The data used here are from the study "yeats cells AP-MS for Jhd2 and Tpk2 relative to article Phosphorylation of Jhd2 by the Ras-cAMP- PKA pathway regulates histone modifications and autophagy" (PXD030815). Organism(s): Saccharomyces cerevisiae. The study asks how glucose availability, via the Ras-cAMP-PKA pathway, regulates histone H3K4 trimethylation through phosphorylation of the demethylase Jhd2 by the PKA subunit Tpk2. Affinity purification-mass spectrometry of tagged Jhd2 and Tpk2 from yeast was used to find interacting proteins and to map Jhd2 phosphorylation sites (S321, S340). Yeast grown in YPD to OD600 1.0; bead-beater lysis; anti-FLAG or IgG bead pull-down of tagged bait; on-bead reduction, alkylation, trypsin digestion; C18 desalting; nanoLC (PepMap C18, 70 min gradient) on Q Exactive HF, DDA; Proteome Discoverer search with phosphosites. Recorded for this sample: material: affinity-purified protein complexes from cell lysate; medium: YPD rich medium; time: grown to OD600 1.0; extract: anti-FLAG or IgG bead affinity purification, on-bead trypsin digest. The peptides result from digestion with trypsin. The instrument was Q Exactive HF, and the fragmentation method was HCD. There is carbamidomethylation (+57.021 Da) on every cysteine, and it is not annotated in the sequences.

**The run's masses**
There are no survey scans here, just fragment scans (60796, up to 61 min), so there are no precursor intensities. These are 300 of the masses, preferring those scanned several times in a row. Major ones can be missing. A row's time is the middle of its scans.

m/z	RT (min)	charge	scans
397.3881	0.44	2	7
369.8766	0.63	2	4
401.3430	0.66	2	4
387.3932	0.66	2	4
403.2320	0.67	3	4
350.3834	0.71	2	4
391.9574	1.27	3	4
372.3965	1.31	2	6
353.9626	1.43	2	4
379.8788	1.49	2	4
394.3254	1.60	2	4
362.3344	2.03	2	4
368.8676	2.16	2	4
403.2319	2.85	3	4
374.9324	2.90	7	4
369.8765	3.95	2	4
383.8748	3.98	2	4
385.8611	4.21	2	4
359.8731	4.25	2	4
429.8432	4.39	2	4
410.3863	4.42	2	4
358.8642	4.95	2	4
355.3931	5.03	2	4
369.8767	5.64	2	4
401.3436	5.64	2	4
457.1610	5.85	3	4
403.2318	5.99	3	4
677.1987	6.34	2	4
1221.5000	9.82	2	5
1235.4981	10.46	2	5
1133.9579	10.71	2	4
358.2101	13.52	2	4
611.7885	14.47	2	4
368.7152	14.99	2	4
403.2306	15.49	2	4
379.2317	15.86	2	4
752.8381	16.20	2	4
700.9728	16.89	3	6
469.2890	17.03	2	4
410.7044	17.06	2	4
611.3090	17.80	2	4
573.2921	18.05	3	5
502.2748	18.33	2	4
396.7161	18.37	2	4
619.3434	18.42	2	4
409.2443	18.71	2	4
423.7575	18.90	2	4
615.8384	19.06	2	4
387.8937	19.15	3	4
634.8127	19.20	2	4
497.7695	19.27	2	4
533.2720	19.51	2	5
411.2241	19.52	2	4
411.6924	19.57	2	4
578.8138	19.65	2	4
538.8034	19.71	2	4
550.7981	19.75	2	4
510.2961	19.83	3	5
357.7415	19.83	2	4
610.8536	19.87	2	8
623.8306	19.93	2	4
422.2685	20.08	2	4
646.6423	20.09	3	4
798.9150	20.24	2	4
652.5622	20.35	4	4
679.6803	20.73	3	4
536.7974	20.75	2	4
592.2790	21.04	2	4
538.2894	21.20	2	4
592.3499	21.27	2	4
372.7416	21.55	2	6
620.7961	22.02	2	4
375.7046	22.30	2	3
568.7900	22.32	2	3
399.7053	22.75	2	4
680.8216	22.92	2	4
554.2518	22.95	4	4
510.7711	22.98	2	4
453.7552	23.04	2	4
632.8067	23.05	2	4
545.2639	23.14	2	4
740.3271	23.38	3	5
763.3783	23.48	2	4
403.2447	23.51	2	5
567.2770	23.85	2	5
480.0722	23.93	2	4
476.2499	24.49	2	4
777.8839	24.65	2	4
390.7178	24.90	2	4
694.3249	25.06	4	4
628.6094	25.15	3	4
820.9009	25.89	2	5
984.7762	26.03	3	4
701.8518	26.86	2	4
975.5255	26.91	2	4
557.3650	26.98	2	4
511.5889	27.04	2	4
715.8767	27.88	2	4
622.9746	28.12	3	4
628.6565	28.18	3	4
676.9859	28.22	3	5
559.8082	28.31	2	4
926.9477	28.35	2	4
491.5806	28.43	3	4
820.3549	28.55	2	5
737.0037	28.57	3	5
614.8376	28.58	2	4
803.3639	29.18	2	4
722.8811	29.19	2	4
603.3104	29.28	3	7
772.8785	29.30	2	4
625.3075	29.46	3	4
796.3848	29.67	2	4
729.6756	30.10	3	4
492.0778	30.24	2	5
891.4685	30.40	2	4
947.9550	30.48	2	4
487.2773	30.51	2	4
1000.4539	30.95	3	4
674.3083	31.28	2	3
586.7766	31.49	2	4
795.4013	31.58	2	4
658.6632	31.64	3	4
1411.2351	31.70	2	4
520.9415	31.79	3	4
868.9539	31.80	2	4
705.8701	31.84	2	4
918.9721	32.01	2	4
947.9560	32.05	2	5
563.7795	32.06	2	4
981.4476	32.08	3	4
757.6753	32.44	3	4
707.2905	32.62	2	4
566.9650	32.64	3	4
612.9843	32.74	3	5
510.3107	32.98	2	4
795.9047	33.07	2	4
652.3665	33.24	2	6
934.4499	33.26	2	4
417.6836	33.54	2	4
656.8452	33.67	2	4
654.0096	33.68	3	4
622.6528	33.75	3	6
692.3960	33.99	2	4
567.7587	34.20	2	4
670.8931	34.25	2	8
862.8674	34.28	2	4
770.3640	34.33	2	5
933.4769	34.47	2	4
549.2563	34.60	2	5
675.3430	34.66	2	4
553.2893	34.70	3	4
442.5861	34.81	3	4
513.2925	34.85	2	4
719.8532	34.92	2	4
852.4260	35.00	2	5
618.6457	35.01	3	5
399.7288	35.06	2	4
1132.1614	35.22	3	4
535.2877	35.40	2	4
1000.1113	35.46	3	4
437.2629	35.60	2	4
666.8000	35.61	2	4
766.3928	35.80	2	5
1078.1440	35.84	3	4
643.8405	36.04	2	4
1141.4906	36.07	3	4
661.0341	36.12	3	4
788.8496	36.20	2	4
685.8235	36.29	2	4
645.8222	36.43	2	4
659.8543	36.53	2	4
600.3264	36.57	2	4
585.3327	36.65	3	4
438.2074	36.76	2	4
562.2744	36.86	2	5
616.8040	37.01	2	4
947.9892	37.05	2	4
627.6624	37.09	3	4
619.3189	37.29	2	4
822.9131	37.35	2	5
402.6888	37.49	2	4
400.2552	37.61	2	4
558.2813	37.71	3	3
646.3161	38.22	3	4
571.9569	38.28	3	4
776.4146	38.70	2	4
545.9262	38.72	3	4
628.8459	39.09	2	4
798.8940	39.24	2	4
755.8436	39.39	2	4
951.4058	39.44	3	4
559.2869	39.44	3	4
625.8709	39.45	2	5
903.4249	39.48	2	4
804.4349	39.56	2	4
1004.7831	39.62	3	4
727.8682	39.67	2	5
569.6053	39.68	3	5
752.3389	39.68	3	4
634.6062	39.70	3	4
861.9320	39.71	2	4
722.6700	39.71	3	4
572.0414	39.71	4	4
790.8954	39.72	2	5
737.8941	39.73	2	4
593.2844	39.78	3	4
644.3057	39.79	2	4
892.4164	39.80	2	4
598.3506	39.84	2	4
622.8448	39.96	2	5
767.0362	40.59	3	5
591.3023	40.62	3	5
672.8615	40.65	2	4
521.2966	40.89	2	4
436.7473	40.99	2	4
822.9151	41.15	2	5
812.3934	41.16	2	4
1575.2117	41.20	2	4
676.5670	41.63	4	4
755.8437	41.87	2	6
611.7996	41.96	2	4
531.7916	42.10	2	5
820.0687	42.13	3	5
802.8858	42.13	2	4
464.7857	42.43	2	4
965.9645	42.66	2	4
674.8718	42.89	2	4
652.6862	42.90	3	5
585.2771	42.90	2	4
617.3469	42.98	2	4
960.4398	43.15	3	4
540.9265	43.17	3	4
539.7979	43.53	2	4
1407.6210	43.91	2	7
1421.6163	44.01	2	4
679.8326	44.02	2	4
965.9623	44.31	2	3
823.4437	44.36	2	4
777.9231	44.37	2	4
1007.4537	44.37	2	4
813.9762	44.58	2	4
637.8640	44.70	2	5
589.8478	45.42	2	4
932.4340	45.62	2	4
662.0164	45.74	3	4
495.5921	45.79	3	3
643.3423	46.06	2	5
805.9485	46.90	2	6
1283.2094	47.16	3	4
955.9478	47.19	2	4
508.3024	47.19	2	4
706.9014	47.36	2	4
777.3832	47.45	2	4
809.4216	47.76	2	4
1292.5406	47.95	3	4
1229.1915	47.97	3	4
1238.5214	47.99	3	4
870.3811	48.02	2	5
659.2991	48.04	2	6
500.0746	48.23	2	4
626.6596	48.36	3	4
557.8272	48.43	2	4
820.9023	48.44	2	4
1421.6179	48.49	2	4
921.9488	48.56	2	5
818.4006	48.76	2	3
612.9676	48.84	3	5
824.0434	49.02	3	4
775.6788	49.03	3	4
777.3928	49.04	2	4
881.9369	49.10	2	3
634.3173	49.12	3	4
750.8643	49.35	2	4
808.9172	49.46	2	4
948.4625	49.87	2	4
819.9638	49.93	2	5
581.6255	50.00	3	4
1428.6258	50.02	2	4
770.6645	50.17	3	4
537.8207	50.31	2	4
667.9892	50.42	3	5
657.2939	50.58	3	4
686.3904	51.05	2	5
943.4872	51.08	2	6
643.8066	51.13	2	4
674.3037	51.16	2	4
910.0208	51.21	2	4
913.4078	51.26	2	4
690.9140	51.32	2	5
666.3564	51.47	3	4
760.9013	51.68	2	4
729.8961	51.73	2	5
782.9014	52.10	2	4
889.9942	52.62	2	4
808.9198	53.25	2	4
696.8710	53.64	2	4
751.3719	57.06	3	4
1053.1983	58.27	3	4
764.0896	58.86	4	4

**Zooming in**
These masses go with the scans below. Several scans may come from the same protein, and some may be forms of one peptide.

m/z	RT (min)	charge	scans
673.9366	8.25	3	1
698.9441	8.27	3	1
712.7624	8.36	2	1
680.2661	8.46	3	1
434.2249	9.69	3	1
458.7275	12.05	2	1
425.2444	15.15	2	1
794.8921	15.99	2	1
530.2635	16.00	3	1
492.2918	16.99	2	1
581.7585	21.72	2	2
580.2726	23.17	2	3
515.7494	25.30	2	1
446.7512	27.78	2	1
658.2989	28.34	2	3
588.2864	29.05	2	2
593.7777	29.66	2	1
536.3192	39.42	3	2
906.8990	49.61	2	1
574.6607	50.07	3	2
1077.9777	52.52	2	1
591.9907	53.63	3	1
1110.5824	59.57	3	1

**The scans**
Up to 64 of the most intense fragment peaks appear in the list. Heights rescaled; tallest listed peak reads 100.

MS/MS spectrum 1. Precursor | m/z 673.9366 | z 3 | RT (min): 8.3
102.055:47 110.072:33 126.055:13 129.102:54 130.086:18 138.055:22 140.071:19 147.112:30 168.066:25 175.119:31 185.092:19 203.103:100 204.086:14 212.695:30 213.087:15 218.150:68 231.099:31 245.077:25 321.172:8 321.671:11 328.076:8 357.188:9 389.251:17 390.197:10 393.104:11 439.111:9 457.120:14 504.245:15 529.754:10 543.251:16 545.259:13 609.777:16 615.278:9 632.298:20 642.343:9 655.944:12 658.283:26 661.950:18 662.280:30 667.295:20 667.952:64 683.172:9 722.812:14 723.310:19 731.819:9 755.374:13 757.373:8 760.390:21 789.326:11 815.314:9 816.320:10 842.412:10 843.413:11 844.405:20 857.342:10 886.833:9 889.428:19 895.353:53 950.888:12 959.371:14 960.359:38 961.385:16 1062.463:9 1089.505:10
Ranked matches: not identified

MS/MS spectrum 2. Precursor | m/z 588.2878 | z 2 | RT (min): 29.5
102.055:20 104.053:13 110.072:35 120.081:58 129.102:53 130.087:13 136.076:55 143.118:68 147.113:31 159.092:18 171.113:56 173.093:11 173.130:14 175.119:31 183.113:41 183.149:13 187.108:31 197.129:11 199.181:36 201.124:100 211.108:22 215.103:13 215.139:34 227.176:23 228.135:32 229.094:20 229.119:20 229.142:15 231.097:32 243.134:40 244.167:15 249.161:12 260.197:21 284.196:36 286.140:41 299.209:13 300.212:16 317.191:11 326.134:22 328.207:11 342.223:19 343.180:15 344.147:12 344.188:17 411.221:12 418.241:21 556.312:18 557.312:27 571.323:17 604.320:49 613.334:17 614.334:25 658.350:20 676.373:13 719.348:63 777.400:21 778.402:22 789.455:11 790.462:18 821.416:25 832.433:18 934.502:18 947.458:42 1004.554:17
Ranked matches:
#1 EVDIDWTAAR [firm, 99%]
Protein: Eukaryotic translation initiation factor 4B (TIF3, P34167)
Assignments: 175.119 y1 +R; 317.191 y3 +AA; 418.241 y4 +T; 604.320 y5 +W; 719.348 y6 +D; 832.433 y7 +I; 947.458 y8 +D; 229.119 b2 +EV; 344.147 b3 +D; 211.108 b2-H2O; 326.134 b3-H2O; 102.055 a1; 201.124 a2; 159.092 immonium W

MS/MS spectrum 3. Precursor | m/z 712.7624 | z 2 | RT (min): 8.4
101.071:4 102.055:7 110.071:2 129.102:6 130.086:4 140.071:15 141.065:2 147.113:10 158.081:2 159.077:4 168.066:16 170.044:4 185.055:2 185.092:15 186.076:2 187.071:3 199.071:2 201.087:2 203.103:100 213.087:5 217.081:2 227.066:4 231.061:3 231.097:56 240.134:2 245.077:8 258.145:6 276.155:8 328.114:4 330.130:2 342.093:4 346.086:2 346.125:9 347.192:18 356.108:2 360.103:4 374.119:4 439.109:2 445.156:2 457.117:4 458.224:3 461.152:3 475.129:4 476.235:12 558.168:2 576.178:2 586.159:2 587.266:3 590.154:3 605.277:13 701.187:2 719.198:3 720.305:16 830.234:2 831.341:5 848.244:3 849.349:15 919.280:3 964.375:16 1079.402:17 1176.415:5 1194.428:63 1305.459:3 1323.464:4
Ranked matches:
#1 TEDDDEDEEAEK [firm, 99%]
Protein: Eukaryotic translation initiation factor 4B (TIF3, P34167)
Assignments: 147.113 y1 +K; 276.155 y2 +E; 347.192 y3 +A; 476.235 y4 +E; 605.277 y5 +E; 720.305 y6 +D; 849.349 y7 +E; 964.375 y8 +D; 1079.402 y9 +D; 1194.428 y10 +D; 1323.464 y11 +E; 231.097 b2 +TE; 346.125 b3 +D; 461.152 b4 +D; 576.178 b5 +D; 129.102 y1-H2O; 130.086 y1-NH3; 258.145 y2-H2O; 458.224 y4-H2O; 587.266 y5-H2O; 831.341 y7-H2O; 1176.415 y10-H2O; 1305.459 y11-H2O; 213.087 b2-H2O; 328.114 b3-H2O; 558.168 b5-H2O; 203.103 a2; 201.087 internal EA; 217.081 internal ED-CO; 227.066 internal ED-H2O; 231.061 internal DD; 245.077 internal ED; 330.130 internal EEA; 342.093 internal EDD-H2O; 346.086 internal DDD; 356.108 internal EDE-H2O; 360.103 internal EDD; 374.119 internal EDE; 445.156 internal DEEA; 475.129 internal EDDD; 102.055 immonium E

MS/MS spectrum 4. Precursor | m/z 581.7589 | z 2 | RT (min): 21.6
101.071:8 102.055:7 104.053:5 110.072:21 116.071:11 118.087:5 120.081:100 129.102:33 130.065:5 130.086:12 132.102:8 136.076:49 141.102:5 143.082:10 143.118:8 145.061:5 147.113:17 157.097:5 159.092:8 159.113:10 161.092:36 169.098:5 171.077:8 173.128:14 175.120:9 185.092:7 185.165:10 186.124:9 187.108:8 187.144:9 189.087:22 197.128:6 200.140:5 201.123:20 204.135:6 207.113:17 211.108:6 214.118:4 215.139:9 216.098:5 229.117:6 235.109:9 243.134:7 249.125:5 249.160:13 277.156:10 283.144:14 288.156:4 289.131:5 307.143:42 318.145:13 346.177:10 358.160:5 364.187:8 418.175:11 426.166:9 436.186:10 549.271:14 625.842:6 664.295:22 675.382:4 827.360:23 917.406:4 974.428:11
Ranked matches:
#1 TSFYDLECK [firm, 99%]
Protein: Glutathione peroxidase-like peroxiredoxin 2 (GPX2, P38143)
Assignments: 147.113 y1 +K; 307.143 y2 +C; 436.186 y3 +E; 549.271 y4 +L; 664.295 y5 +D; 827.360 y6 +Y; 974.428 y7 +F; 189.087 b2 +TS; 129.102 y1-H2O; 130.086 y1-NH3; 289.131 y2-H2O; 418.175 y3-H2O; 171.077 b2-H2O; 318.145 b3-H2O; 161.092 a2; 201.123 internal DL-CO; 207.113 internal SF-CO; 215.139 internal LE-CO; 229.117 internal DL; 235.109 internal SF; 243.134 internal LE; 358.160 internal DLE; 426.166 internal FYD; 102.055 immonium E; 120.081 immonium F; 136.076 immonium Y

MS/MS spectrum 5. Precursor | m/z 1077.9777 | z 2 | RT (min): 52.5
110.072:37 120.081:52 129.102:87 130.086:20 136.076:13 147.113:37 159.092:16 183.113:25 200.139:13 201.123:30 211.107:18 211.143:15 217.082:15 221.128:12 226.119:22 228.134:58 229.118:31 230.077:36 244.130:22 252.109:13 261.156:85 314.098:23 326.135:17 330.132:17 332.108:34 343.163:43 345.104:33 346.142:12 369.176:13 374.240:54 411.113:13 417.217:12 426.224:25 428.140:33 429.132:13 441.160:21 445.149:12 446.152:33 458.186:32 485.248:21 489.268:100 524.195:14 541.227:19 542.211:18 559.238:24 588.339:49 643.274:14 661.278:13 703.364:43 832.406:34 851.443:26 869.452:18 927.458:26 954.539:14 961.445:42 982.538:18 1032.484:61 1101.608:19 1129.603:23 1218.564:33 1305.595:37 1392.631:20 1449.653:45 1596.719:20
Ranked matches:
#1 LNDDTFGSSWAEEDVDLNK [firm, 99%]
Protein: Eukaryotic translation initiation factor 4B (TIF3, P34167)
Assignments: 147.113 y1 +K; 261.156 y2 +N; 374.240 y3 +L; 489.268 y4 +D; 588.339 y5 +V; 703.364 y6 +D; 832.406 y7 +E; 961.445 y8 +E; 1032.484 y9 +A; 1218.564 y10 +W; 1305.595 y11 +S; 1392.631 y12 +S; 1449.653 y13 +G; 1596.719 y14 +F; 228.134 b2 +LN; 343.163 b3 +D; 458.186 b4 +D; 559.238 b5 +T; 129.102 y1-H2O; 130.086 y1-NH3; 244.130 y2-NH3; 211.107 b2-NH3; 326.135 b3-NH3; 441.160 b4-NH3; 541.227 b5-H2O; 542.211 b5-NH3; 200.139 a2; 201.123 internal DL-CO; 217.082 internal DT; 229.118 internal DL; 230.077 internal ND; 314.098 internal DDT-H2O; 330.132 internal AEE; 332.108 internal DDT; 345.104 internal NDD; 446.152 internal NDDT; 120.081 immonium F; 159.092 immonium W

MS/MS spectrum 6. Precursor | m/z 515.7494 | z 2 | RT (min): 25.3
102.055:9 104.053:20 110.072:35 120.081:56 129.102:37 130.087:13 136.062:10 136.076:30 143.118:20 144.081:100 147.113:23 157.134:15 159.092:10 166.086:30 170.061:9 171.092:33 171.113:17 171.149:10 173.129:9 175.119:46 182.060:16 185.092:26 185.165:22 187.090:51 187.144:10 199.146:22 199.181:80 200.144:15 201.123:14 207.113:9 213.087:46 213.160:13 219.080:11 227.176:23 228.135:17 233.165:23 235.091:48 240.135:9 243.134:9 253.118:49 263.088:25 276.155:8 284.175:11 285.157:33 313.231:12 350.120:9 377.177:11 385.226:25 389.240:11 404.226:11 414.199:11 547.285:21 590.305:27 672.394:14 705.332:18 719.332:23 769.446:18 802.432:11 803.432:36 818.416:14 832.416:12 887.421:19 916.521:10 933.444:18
Ranked matches:
#1 PDIDWSAAR [good, 90%]
Protein: Eukaryotic translation initiation factor 4B (TIF3, P34167)
Assignments: 175.119 y1 +R; 404.226 y4 +SAA; 590.305 y5 +W; 705.332 y6 +D; 818.416 y7 +I; 933.444 y8 +D; 213.087 b2 +PD; 185.092 a2; 159.092 immonium W

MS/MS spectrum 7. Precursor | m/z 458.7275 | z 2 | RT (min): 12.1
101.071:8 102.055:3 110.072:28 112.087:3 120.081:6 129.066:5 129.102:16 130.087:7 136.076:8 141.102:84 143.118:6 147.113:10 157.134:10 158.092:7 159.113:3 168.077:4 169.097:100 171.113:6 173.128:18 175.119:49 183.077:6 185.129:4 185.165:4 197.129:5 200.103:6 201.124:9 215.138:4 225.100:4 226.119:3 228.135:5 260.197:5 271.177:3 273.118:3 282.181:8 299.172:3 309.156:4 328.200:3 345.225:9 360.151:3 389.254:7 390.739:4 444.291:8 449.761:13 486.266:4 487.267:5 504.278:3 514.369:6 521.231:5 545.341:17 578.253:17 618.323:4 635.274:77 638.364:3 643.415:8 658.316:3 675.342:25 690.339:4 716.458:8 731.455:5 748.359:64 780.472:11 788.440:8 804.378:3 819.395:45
Ranked matches:
#1 PALGGGSSDR [firm, 99%]
Protein: Eukaryotic translation initiation factor 4B (TIF3, P34167)
Assignments: 175.119 y1 +R; 521.231 y5; 578.253 y6 +G; 635.274 y7 +G; 748.359 y8 +L; 819.395 y9 +A; 169.097 b2 +PA; 282.181 b3 +L; 158.092 y1-NH3; 273.118 y2-NH3; 360.151 y3-NH3; 141.102 a2; 143.118 internal LG-CO; 157.134 internal AL-CO; 171.113 internal LG; 185.129 internal AL; 228.135 internal LGG; 299.172 internal ALGG; 112.087 immonium R-NH3

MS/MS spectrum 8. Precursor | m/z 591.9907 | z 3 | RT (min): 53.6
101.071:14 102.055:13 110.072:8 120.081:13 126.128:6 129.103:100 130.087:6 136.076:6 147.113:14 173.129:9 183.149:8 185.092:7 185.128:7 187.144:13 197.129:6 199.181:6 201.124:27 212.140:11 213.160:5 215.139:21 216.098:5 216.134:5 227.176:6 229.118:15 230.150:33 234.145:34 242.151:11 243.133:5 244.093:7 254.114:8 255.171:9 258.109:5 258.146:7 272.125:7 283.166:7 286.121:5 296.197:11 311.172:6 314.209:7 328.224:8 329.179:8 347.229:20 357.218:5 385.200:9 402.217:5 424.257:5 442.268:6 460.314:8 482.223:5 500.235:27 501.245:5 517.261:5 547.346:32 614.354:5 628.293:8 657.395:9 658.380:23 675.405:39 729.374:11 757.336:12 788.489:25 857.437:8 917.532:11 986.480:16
Ranked matches:
#1 TKPSSLDQEIQSLLSK [firm, 99%]
Protein: Glutathione peroxidase-like peroxiredoxin 2 (GPX2, P38143)
Assignments: 147.113 y1 +K; 234.145 y2 +S; 347.229 y3 +L; 460.314 y4 +L; 547.346 y5 +S; 675.405 y6 +Q; 788.489 y7 +I; 917.532 y8 +E; 230.150 b2 +TK; 614.354 b6; 729.374 b7 +D; 857.437 b8 +Q; 986.480 b9 +E; 129.103 y1-H2O; 130.087 y1-NH3; 216.134 y2-H2O; 657.395 y6-H2O; 658.380 y6-NH3; 212.140 b2-H2O; 254.114 internal PSS-H2O; 272.125 internal PSS; 296.197 internal SLL-H2O; 314.209 internal SLL; 442.268 internal IQSL; 500.235 internal PSSLD; 628.293 internal PSSLDQ; 101.071 immonium Q; 102.055 immonium E

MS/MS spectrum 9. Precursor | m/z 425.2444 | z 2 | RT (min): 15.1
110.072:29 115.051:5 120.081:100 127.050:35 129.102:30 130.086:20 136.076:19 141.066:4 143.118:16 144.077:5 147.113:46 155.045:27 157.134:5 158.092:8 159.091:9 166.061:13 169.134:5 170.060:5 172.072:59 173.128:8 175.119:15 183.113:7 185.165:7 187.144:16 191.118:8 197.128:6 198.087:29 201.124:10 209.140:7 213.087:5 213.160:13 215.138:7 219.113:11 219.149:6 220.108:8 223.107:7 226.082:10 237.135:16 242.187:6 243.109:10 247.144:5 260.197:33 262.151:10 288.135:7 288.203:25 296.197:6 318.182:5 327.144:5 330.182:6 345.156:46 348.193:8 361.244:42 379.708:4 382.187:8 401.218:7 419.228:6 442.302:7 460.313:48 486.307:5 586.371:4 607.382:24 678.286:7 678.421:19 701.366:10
Ranked matches:
#1 GNAFVTLK [firm, 99%]
Protein: Eukaryotic translation initiation factor 4B (TIF3, P34167)
Assignments: 147.113 y1 +K; 260.197 y2 +L; 361.244 y3 +T; 460.313 y4 +V; 607.382 y5 +F; 678.421 y6 +A; 172.072 b2 +GN; 243.109 b3 +A; 129.102 y1-H2O; 130.086 y1-NH3; 242.187 y2-H2O; 442.302 y4-H2O; 155.045 b2-NH3; 226.082 b3-NH3; 144.077 a2; 173.128 internal VT-CO; 183.113 internal VT-H2O; 187.144 internal TL-CO; 191.118 internal AF-CO; 197.128 internal TL-H2O; 201.124 internal VT; 215.138 internal TL; 219.113 internal AF; 219.149 internal FV-CO; 247.144 internal FV; 318.182 internal AFV; 330.182 internal FVT-H2O; 348.193 internal FVT; 419.228 internal AFVT; 120.081 immonium F

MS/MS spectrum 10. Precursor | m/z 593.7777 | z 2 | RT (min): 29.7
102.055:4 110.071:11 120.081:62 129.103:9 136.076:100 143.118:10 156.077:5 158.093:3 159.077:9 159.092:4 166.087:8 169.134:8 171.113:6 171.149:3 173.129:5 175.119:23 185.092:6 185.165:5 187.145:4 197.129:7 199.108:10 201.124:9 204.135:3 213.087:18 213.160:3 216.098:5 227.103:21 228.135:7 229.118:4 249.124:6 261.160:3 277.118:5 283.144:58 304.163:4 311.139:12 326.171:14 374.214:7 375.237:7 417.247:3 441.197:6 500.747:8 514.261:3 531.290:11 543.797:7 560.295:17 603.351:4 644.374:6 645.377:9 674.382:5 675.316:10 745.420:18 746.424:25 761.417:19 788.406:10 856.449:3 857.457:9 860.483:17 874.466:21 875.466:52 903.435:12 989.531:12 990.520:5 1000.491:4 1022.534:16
Ranked matches:
#1 DAPDLDWGAAR [good, 90%]
Protein: Eukaryotic translation initiation factor 4B (TIF3, P34167)
Assignments: 175.119 y1 +R; 374.214 y4 +GAA; 560.295 y5 +W; 675.316 y6 +D; 788.406 y7 +L; 903.435 y8 +D; 1000.491 y9 +P; 500.747 y9²⁺; 158.093 y1-NH3; 159.077 a2; 159.092 immonium W

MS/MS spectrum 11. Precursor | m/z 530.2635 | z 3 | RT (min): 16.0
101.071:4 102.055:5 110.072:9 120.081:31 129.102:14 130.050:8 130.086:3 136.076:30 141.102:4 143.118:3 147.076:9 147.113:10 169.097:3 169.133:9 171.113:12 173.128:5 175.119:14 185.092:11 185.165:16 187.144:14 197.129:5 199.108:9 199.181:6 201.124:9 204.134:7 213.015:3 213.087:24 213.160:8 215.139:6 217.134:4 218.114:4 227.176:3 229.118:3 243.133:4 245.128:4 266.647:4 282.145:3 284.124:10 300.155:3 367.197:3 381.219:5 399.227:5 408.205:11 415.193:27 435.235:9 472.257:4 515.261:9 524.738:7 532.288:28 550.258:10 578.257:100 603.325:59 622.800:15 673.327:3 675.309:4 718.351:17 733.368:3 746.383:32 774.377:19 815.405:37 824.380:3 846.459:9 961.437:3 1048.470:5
Ranked matches:
#1 REEYPVPDAPPYR [firm, 99%]
Protein: Eukaryotic translation initiation factor 4B (TIF3, P34167)
Assignments: 175.119 y1 +R; 435.235 y3 +PY; 532.288 y4 +P; 266.647 y4²⁺; 603.325 y5 +A; 718.351 y6 +D; 815.405 y7 +P; 408.205 y7²⁺; 415.193 b3 +REE; 578.257 b4 +Y; 675.309 b5 +P; 774.377 b6 +V; 515.261 y4-NH3; 550.258 a4; 746.383 a6; 141.102 internal AP-CO; 169.097 internal AP; 169.133 internal PV-CO; 185.092 internal PD-CO; 197.129 internal PV; 213.087 internal PD; 284.124 internal PDA; 102.055 immonium E; 136.076 immonium Y
Another precursor seems to contribute: FPTPVSHNDDLYGK (3+, m/z 530.59): 147.113 y1; 204.134 y2; 245.128 b2; 367.197 y3; 824.380 y7; 961.437 y8; 1048.470 y9

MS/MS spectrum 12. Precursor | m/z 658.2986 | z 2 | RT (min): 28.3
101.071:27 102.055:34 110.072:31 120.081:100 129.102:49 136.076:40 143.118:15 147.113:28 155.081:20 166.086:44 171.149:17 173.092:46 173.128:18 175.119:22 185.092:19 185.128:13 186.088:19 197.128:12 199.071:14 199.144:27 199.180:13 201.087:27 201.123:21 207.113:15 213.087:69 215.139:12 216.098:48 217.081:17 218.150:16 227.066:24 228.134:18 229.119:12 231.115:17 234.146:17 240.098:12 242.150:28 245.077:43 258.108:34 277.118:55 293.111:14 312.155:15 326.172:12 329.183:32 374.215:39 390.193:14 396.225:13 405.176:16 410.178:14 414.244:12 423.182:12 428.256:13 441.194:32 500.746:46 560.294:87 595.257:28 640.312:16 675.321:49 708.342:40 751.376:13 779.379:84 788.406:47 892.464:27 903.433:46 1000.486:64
Against scan 10, the neutral mass is about 129.04 Da heavier. Shared peaks include that scan's y1, y4, y5, y6, y7, y8, y9 and y9²⁺.
Ranked matches:
#1 EDAPDLDWGAAR [firm, 99%]
Protein: Eukaryotic translation initiation factor 4B (TIF3, P34167)
Assignments: 175.119 y1 +R; 374.215 y4 +GAA; 560.294 y5 +W; 675.321 y6 +D; 788.406 y7 +L; 903.433 y8 +D; 1000.486 y9 +P; 500.746 y9²⁺; 245.077 b2 +ED; 227.066 b2-H2O; 102.055 a1; 217.081 a2; 326.172 internal PDL

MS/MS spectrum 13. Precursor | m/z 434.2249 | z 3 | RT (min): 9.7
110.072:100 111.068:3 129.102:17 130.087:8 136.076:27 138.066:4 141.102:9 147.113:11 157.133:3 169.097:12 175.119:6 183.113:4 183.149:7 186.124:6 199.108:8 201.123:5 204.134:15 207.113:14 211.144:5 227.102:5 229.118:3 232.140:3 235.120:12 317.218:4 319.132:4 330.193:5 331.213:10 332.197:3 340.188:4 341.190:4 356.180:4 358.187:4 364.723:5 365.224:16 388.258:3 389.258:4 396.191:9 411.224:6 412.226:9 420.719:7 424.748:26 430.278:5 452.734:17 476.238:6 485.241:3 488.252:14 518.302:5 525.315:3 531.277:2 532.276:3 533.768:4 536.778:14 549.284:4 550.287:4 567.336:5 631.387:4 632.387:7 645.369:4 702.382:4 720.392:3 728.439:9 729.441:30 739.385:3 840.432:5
Ranked matches:
#1 LDPALGGGSSDRR [good, 90%]
Protein: Eukaryotic translation initiation factor 4B (TIF3, P34167)
Assignments: 175.119 y1 +R; 396.191 y8²⁺; 452.734 y9²⁺ +L; 488.252 y10²⁺ +A; 536.778 y11²⁺ +P; 358.187 y11³⁺; 229.118 b2 +LD; 201.123 a2

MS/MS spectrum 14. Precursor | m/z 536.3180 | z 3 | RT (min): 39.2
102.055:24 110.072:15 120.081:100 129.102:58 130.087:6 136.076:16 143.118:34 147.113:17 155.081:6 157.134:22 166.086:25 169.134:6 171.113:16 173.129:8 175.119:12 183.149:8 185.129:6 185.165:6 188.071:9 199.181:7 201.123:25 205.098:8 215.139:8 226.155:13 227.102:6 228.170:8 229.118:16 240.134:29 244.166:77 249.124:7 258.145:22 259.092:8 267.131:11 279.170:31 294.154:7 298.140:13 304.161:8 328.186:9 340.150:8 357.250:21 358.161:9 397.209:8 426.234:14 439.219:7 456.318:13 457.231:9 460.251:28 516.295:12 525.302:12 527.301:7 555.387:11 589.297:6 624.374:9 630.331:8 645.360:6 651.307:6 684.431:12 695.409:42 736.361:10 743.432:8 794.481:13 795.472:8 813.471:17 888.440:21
Ranked matches:
#1 GLVKPEAVEEVVLPK [firm, 99%]
Protein: Eukaryotic translation initiation factor 4B (TIF3, P34167)
Assignments: 147.113 y1 +K; 244.166 y2 +P; 357.250 y3 +L; 456.318 y4 +V; 555.387 y5 +V; 684.431 y6 +E; 813.471 y7 +E; 171.113 b2 +GL; 624.374 b6; 695.409 b7 +A; 794.481 b8 +V; 129.102 y1-H2O; 130.087 y1-NH3; 226.155 y2-H2O; 143.118 a2; 298.140 internal PEA; 328.186 internal EVV; 340.150 internal VEE-H2O; 358.161 internal VEE; 397.209 internal PEAV; 426.234 internal KPEA; 457.231 internal VEEV; 102.055 immonium E

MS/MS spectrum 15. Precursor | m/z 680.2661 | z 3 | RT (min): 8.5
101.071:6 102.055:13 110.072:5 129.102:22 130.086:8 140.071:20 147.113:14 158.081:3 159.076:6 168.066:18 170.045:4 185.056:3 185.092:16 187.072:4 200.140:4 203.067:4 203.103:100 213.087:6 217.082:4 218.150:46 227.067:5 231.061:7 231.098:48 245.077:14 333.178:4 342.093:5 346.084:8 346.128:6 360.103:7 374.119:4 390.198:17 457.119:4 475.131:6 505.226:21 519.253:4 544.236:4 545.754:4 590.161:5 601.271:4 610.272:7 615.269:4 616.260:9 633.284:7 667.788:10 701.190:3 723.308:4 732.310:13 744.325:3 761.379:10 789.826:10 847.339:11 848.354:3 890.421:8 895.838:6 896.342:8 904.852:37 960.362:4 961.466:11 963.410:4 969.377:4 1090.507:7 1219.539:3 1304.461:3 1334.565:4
Compared with scan 3, the neutral mass is about 614.27 Da heavier. Shared peaks include scan 3's b2, b3 and y1. Shifted by that mass: that scan's y2 to 890.421 (y8 here), y3 to 961.466 (y9 here), y4 to 1090.507 (y10 here), y5 to 1219.539 (y11 here), y6 to 1334.565 (y12 here).
Ranked matches:
#1 TEDDDEDEEAEKQN[+0.9840]GDAK [firm, 99%]
Protein: Eukaryotic translation initiation factor 4B (TIF3, P34167)
Assignments: 147.113 y1 +K; 218.150 y2 +A; 333.178 y3 +D; 390.198 y4 +G; 505.226 y5 +N[+0.9840]; 633.284 y6 +Q; 761.379 y7 +K; 890.421 y8 +E; 961.466 y9 +A; 1090.507 y10 +E; 545.754 y10²⁺; 1219.539 y11 +E; 610.272 y11²⁺; 1334.565 y12 +D; 667.788 y12²⁺; 732.310 y13²⁺ +E; 789.826 y14²⁺ +D; 847.339 y15²⁺ +D; 904.852 y16²⁺ +D; 969.377 y17²⁺ +E; 231.098 b2 +TE; 346.128 b3 +D; 129.102 y1-H2O; 130.086 y1-NH3; 200.140 y2-H2O; 615.269 y6-H2O; 616.260 y6-NH3; 601.271 y11-H2O²⁺; 723.308 y13-H2O²⁺; 895.838 y16-H2O²⁺; 896.342 y16-NH3²⁺; 960.362 y17-H2O²⁺; 213.087 b2-H2O; 203.103 a2; 159.076 internal DA-CO; 187.072 internal DA; 203.067 internal DD-CO; 217.082 internal ED-CO; 227.067 internal ED-H2O; 231.061 internal DD; 245.077 internal ED; 342.093 internal EDD-H2O; 360.103 internal EDD; 374.119 internal EDE; 475.131 internal EDDD; 101.071 immonium Q; 102.055 immonium E

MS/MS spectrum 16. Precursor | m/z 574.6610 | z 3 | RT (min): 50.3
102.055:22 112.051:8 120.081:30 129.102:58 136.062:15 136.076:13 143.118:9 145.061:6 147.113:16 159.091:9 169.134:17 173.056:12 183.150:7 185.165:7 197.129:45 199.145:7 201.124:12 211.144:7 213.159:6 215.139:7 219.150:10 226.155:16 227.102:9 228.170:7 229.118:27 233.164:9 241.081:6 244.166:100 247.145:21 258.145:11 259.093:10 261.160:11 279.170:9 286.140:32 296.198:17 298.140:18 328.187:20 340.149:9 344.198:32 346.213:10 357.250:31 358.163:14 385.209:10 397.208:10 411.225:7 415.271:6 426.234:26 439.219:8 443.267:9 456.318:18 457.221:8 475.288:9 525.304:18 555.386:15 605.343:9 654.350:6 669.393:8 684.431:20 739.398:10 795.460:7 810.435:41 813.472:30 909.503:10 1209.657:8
Compared with scan 14, this peptide measures about 115.03 Da heavier. Shared peaks include that scan's y1, y2, y3, y4, y5, y6 and y7. Shifted by that mass: that scan's b2 to 286.140 (b3 here), b6 to 739.398 (b7 here), b7 to 810.435 (b8 here), b8 to 909.503 (b9 here).
Ranked matches:
#1 DGLVKPEAVEEVVLPK [firm, 99%]
Protein: Eukaryotic translation initiation factor 4B (TIF3, P34167)
Assignments: 147.113 y1 +K; 244.166 y2 +P; 357.250 y3 +L; 456.318 y4 +V; 555.386 y5 +V; 684.431 y6 +E; 813.472 y7 +E; 605.343 y11²⁺; 669.393 y12²⁺ +K; 173.056 b2 +DG; 286.140 b3 +L; 385.209 b4 +V; 739.398 b7 +KPE; 810.435 b8 +A; 909.503 b9 +V; 129.102 y1-H2O; 226.155 y2-H2O; 795.460 y7-H2O; 397.208 b8-NH3²⁺; 145.061 a2; 258.145 a3; 298.140 internal PEA; 328.187 internal EVV; 340.149 internal VEE-H2O; 358.163 internal VEE; 426.234 internal KPEA; 102.055 immonium E

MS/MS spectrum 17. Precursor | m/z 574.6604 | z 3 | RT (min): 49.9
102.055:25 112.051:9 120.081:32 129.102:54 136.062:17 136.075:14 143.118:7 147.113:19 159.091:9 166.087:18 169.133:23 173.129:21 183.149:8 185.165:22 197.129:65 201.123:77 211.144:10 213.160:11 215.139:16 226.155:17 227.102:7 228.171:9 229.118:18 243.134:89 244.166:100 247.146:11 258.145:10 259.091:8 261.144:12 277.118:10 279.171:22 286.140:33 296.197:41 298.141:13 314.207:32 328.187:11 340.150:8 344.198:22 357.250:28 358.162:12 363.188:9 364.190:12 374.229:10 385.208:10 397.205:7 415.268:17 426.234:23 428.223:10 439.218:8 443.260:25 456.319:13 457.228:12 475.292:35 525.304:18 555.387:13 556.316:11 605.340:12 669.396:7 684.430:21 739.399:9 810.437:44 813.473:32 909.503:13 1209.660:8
Same precursor as scan 16 and at about the same time. Recurring here: scan 16's y1, y2, y3, y4, y5, y6, y7 and y11²⁺.
Ranked matches:
#1 DGLVKPEAVEEVVLPK [firm, 99%]
Protein: Eukaryotic translation initiation factor 4B (TIF3, P34167)
Assignments: 147.113 y1 +K; 244.166 y2 +P; 357.250 y3 +L; 456.319 y4 +V; 555.387 y5 +V; 684.430 y6 +E; 813.473 y7 +E; 605.340 y11²⁺; 286.140 b3 +DGL; 385.208 b4 +V; 739.399 b7 +KPE; 810.437 b8 +A; 909.503 b9 +V; 129.102 y1-H2O; 226.155 y2-H2O; 397.205 b8-NH3²⁺; 258.145 a3; 298.141 internal PEA; 328.187 internal EVV; 340.150 internal VEE-H2O; 358.162 internal VEE; 426.234 internal KPEA; 457.228 internal VEEV; 102.055 immonium E

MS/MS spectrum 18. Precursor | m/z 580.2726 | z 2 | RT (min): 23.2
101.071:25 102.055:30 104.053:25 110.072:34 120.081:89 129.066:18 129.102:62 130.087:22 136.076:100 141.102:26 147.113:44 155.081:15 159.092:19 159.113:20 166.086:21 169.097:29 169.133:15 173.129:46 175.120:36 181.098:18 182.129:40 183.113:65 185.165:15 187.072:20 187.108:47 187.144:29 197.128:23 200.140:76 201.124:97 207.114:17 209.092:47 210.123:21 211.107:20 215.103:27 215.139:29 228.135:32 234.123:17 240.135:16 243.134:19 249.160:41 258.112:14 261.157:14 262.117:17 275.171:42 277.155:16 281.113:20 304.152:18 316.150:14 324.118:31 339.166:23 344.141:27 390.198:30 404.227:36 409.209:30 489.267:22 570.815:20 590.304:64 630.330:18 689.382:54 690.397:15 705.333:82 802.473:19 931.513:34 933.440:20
Relative to scan 6, the neutral mass is about 129.05 Da heavier. Shared peaks include scan 6's y1, y4, y5, y6 and y8.
Ranked matches:
#1 EPDIDWSAAR [firm, 99%]
Protein: Eukaryotic translation initiation factor 4B (TIF3, P34167)
Assignments: 175.120 y1 +R; 404.227 y4 +SAA; 590.304 y5 +W; 705.333 y6 +D; 933.440 y8 +DI; 209.092 b2-H2O; 324.118 b3-H2O; 102.055 a1; 159.092 immonium W

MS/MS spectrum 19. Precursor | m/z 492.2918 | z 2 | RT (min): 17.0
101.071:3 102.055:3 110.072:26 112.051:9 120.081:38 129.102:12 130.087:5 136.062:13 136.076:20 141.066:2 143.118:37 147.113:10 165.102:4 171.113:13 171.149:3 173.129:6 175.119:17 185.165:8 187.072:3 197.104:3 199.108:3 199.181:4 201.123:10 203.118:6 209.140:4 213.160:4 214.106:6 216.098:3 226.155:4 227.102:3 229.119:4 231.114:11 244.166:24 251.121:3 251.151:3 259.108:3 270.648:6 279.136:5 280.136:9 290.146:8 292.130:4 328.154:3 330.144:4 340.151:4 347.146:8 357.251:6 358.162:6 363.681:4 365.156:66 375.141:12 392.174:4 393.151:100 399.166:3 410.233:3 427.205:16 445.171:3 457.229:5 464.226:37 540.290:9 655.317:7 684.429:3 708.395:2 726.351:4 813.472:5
Relative to scan 14, the neutral mass is about 623.36 Da lighter. Recurring here: scan 14's y1, y2, y3, y6 and y7. Moved by the same mass: that scan's b8 to 171.113 (b2 here).
Ranked matches:
#1 AVEEVVLPK [fair, 75%]
#2 something else [speculative, 25%]
Protein: Eukaryotic translation initiation factor 4B (TIF3, P34167), if the peptide is right
Assignments: 147.113 y1 +K; 244.166 y2 +P; 357.251 y3 +L; 684.429 y6 +EVV; 813.472 y7 +E; 171.113 b2 +AV; 129.102 y1-H2O; 130.087 y1-NH3; 226.155 y2-H2O; 143.118 a2; 102.055 immonium E

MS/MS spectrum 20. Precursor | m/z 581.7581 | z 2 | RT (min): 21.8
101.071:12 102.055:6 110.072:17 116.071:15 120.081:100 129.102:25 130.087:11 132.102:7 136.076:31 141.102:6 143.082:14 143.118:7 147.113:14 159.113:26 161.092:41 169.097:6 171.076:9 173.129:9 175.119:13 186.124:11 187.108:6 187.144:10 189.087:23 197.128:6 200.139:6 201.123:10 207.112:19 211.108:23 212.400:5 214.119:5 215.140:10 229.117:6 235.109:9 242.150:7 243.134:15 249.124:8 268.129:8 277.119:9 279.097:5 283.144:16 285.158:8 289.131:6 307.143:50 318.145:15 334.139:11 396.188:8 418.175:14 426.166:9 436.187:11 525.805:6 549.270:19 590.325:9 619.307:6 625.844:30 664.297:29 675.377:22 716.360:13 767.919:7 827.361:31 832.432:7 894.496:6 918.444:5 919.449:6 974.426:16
The same precursor as scan 4 and at about the same time. Recurring here: scan 4's b2, y1, y2, y3, y4, y5, y6 and y7.
Ranked matches:
#1 TSFYDLECK [firm, 99%]
Protein: Glutathione peroxidase-like peroxiredoxin 2 (GPX2, P38143)
Assignments: 147.113 y1 +K; 307.143 y2 +C; 436.187 y3 +E; 549.270 y4 +L; 664.297 y5 +D; 827.361 y6 +Y; 974.426 y7 +F; 189.087 b2 +TS; 129.102 y1-H2O; 130.087 y1-NH3; 289.131 y2-H2O; 418.175 y3-H2O; 171.076 b2-H2O; 318.145 b3-H2O; 161.092 a2; 201.123 internal DL-CO; 207.112 internal SF-CO; 215.140 internal LE-CO; 229.117 internal DL; 235.109 internal SF; 243.134 internal LE; 279.097 internal YD; 426.166 internal FYD; 102.055 immonium E; 120.081 immonium F; 136.076 immonium Y

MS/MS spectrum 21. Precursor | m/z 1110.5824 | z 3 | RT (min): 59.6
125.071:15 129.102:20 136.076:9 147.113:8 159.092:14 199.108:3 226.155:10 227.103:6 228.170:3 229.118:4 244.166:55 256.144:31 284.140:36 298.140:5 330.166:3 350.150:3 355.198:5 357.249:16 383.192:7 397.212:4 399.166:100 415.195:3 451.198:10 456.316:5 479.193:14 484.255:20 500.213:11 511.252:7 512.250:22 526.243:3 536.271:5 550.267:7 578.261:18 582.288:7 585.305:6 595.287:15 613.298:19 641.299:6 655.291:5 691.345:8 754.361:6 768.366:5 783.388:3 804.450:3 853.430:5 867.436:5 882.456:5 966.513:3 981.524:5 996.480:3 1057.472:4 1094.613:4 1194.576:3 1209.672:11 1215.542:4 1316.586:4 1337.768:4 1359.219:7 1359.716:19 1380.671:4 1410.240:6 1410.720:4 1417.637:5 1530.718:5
Compared with scan 16, the neutral mass is about 1607.76 Da heavier. The peaks in common include scan 16's y1, y2, y3 and y4.
Ranked matches:
#1 PWDITPEGVQAWVEDGLVKPEAVEEVVLPK [good, 90%]
Protein: Eukaryotic translation initiation factor 4B (TIF3, P34167)
Assignments: 147.113 y1 +K; 244.166 y2 +P; 357.249 y3 +L; 456.316 y4 +V; 1209.672 y11; 1337.768 y12 +K; 1359.219 y25²⁺; 284.140 b2 +PW; 399.166 b3 +D; 512.250 b4 +I; 613.298 b5 +T; 1194.576 b11; 129.102 y1-H2O; 226.155 y2-H2O; 1094.613 y10-H2O; 595.287 b5-H2O; 256.144 a2; 484.255 a4; 585.305 a5; 199.108 internal TP; 227.103 internal PE; 228.170 internal VK; 229.118 internal DI; 298.140 internal PEA; 330.166 internal DIT; 355.198 internal KPE; 383.192 internal PEGV; 415.195 internal WDI; 511.252 internal PEGVQ; 582.288 internal PEGVQA; 655.291 internal PEAVEE; 159.092 immonium W; 1359.716 y25²⁺ iso1

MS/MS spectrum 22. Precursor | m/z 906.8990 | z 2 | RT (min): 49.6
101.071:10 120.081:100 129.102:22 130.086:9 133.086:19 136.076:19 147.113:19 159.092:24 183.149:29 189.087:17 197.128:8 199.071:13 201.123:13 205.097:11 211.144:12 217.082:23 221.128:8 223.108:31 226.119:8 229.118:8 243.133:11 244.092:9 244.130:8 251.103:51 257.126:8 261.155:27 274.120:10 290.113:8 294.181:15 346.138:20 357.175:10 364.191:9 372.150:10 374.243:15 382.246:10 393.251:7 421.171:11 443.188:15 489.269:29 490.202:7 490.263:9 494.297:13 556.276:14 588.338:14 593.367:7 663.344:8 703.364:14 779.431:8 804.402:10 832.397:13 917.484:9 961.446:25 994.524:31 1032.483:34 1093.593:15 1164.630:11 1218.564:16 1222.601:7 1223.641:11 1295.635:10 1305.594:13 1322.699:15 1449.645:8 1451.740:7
Against scan 5, this peptide measures about 342.16 Da lighter. The peaks in common include that scan's y5, y6, y7, y8, y9, y10, y11 and y13. Moved by the same mass: that scan's b5 to 217.082 (b2 here).
Ranked matches:
#1 DTFGSSWAEEDVDLNK [firm, 99%]
Protein: Eukaryotic translation initiation factor 4B (TIF3, P34167)
Assignments: 147.113 y1 +K; 261.155 y2 +N; 374.243 y3 +L; 489.269 y4 +D; 588.338 y5 +V; 703.364 y6 +D; 832.397 y7 +E; 961.446 y8 +E; 1032.483 y9 +A; 1218.564 y10 +W; 1305.594 y11 +S; 1449.645 y13 +GS; 217.082 b2 +DT; 421.171 b4 +FG; 129.102 y1-H2O; 130.086 y1-NH3; 244.130 y2-NH3; 199.071 b2-H2O; 346.138 b3-H2O; 189.087 a2; 201.123 internal DL-CO; 205.097 internal FG; 229.118 internal DL; 274.120 internal SW; 120.081 immonium F; 159.092 immonium W

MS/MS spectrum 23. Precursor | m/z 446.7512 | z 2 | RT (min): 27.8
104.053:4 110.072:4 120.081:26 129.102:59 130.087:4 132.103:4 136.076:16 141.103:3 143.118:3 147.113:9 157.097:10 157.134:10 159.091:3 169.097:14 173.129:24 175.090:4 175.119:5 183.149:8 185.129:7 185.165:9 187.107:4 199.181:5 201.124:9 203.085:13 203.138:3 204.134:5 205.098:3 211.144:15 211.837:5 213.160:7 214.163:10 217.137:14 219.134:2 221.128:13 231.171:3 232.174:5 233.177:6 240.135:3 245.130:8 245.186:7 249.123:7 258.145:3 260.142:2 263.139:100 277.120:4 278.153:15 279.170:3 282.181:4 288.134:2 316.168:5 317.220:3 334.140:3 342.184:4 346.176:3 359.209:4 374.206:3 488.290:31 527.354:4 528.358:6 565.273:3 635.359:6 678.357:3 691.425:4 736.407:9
Ranked matches:
#1 GVTFPIMK [firm, 98%]
Protein: Glutathione peroxidase-like peroxiredoxin 2 (GPX2, P38143) (or a close relative)
Assignments: 147.113 y1 +K; 278.153 y2 +M; 488.290 y4 +PI; 635.359 y5 +F; 736.407 y6 +T; 157.097 b2 +GV; 258.145 b3 +T; 130.087 y1-NH3; 260.142 y2-H2O; 240.135 b3-H2O; 129.102 a2; 342.184 internal PIM; 346.176 internal TFP; 104.053 immonium M; 120.081 immonium F

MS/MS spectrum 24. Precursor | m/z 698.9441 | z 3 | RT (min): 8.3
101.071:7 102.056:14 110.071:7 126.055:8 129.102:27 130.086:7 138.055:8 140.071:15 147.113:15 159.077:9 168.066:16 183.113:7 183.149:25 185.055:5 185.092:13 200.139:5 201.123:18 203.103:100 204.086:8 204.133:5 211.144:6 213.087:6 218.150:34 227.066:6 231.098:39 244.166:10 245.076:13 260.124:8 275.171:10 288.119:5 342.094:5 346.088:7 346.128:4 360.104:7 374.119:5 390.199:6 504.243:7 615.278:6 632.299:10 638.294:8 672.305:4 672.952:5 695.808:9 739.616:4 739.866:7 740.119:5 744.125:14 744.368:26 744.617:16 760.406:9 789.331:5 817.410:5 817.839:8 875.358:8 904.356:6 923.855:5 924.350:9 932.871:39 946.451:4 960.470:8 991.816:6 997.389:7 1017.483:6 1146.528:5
Ranked matches: not identified

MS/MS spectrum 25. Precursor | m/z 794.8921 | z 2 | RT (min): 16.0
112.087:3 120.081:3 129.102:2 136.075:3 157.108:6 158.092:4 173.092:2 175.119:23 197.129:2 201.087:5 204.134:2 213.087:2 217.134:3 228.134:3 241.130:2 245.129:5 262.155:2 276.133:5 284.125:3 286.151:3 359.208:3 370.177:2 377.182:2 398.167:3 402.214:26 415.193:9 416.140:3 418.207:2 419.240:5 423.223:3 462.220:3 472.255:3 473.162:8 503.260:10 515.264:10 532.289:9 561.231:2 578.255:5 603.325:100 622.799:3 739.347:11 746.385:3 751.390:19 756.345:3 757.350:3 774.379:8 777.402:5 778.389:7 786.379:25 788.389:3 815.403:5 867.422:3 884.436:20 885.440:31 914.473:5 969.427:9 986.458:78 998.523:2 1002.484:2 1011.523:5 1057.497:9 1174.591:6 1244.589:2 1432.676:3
The same neutral mass as scan 11, at another charge and at about the same time. The peaks in common include scan 11's b3, b4, b6, y1, y4, y5 and y7.
Ranked matches:
#1 REEYPVPDAPPYR [firm, 99%]
Protein: Eukaryotic translation initiation factor 4B (TIF3, P34167)
Assignments: 175.119 y1 +R; 532.289 y4 +PPY; 603.325 y5 +A; 815.403 y7 +PD; 914.473 y8 +V; 1011.523 y9 +P; 1174.591 y10 +Y; 1432.676 y12 +EE; 286.151 b2 +RE; 415.193 b3 +E; 578.255 b4 +Y; 774.379 b6 +PV; 986.458 b8 +PD; 1057.497 b9 +A; 157.108 y1-H2O; 158.092 y1-NH3; 418.207 y3-NH3; 515.264 y4-NH3; 398.167 b3-NH3; 561.231 b4-NH3; 757.350 b6-NH3; 969.427 b8-NH3; 746.385 a6; 786.379 parent-NH3²⁺; 197.129 internal PV; 213.087 internal PD; 284.125 internal PDA; 112.087 immonium R-NH3; 136.075 immonium Y

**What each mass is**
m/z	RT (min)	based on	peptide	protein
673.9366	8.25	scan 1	unknown	-
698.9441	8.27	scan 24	unknown	-
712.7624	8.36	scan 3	TEDDDEDEEAEK	TIF3
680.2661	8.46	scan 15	TEDDDEDEEAEKQN[+0.9840]GDAK	TIF3
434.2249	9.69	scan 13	LDPALGGGSSDRR	TIF3
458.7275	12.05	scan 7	PALGGGSSDR	TIF3
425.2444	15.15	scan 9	GNAFVTLK	TIF3
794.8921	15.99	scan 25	REEYPVPDAPPYR	TIF3
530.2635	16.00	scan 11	REEYPVPDAPPYR	TIF3
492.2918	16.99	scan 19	AVEEVVLPK (uncertain)	TIF3, if the peptide is right
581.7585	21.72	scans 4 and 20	TSFYDLECK	GPX2
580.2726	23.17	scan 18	EPDIDWSAAR	TIF3
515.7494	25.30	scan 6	PDIDWSAAR	TIF3
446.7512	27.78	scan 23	GVTFPIMK	GPX2 (or a close relative)
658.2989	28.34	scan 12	EDAPDLDWGAAR	TIF3
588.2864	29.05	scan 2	EVDIDWTAAR	TIF3
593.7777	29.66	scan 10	DAPDLDWGAAR	TIF3
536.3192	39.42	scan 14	GLVKPEAVEEVVLPK	TIF3
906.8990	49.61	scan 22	DTFGSSWAEEDVDLNK	TIF3
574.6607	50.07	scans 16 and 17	DGLVKPEAVEEVVLPK	TIF3
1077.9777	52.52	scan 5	LNDDTFGSSWAEEDVDLNK	TIF3
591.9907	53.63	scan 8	TKPSSLDQEIQSLLSK	GPX2
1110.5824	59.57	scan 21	PWDITPEGVQAWVEDGLVKPEAVEEVVLPK	TIF3

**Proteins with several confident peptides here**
- Scans 2, 3, 5, 6, 7, 9, 10, 11, 12, 13, 14, 15, 16, 17, 18, 21, 22 and 25: 16 peptides of Eukaryotic translation initiation factor 4B (TIF3, P34167). These scans cover residues 17-35, 78-102, 109-138, 148-155, 207-218, 231-240, 283-292 and 387-404 of its 436 residues. Scan 19 may belong here too.
- Scans 4, 8, 20 and 23: 3 peptides of Glutathione peroxidase-like peroxiredoxin 2 (GPX2, P38143). These scans cover residues 3-11, 88-95 and 147-162 of its 162 residues. 1 of the peptides could also come from a close relative.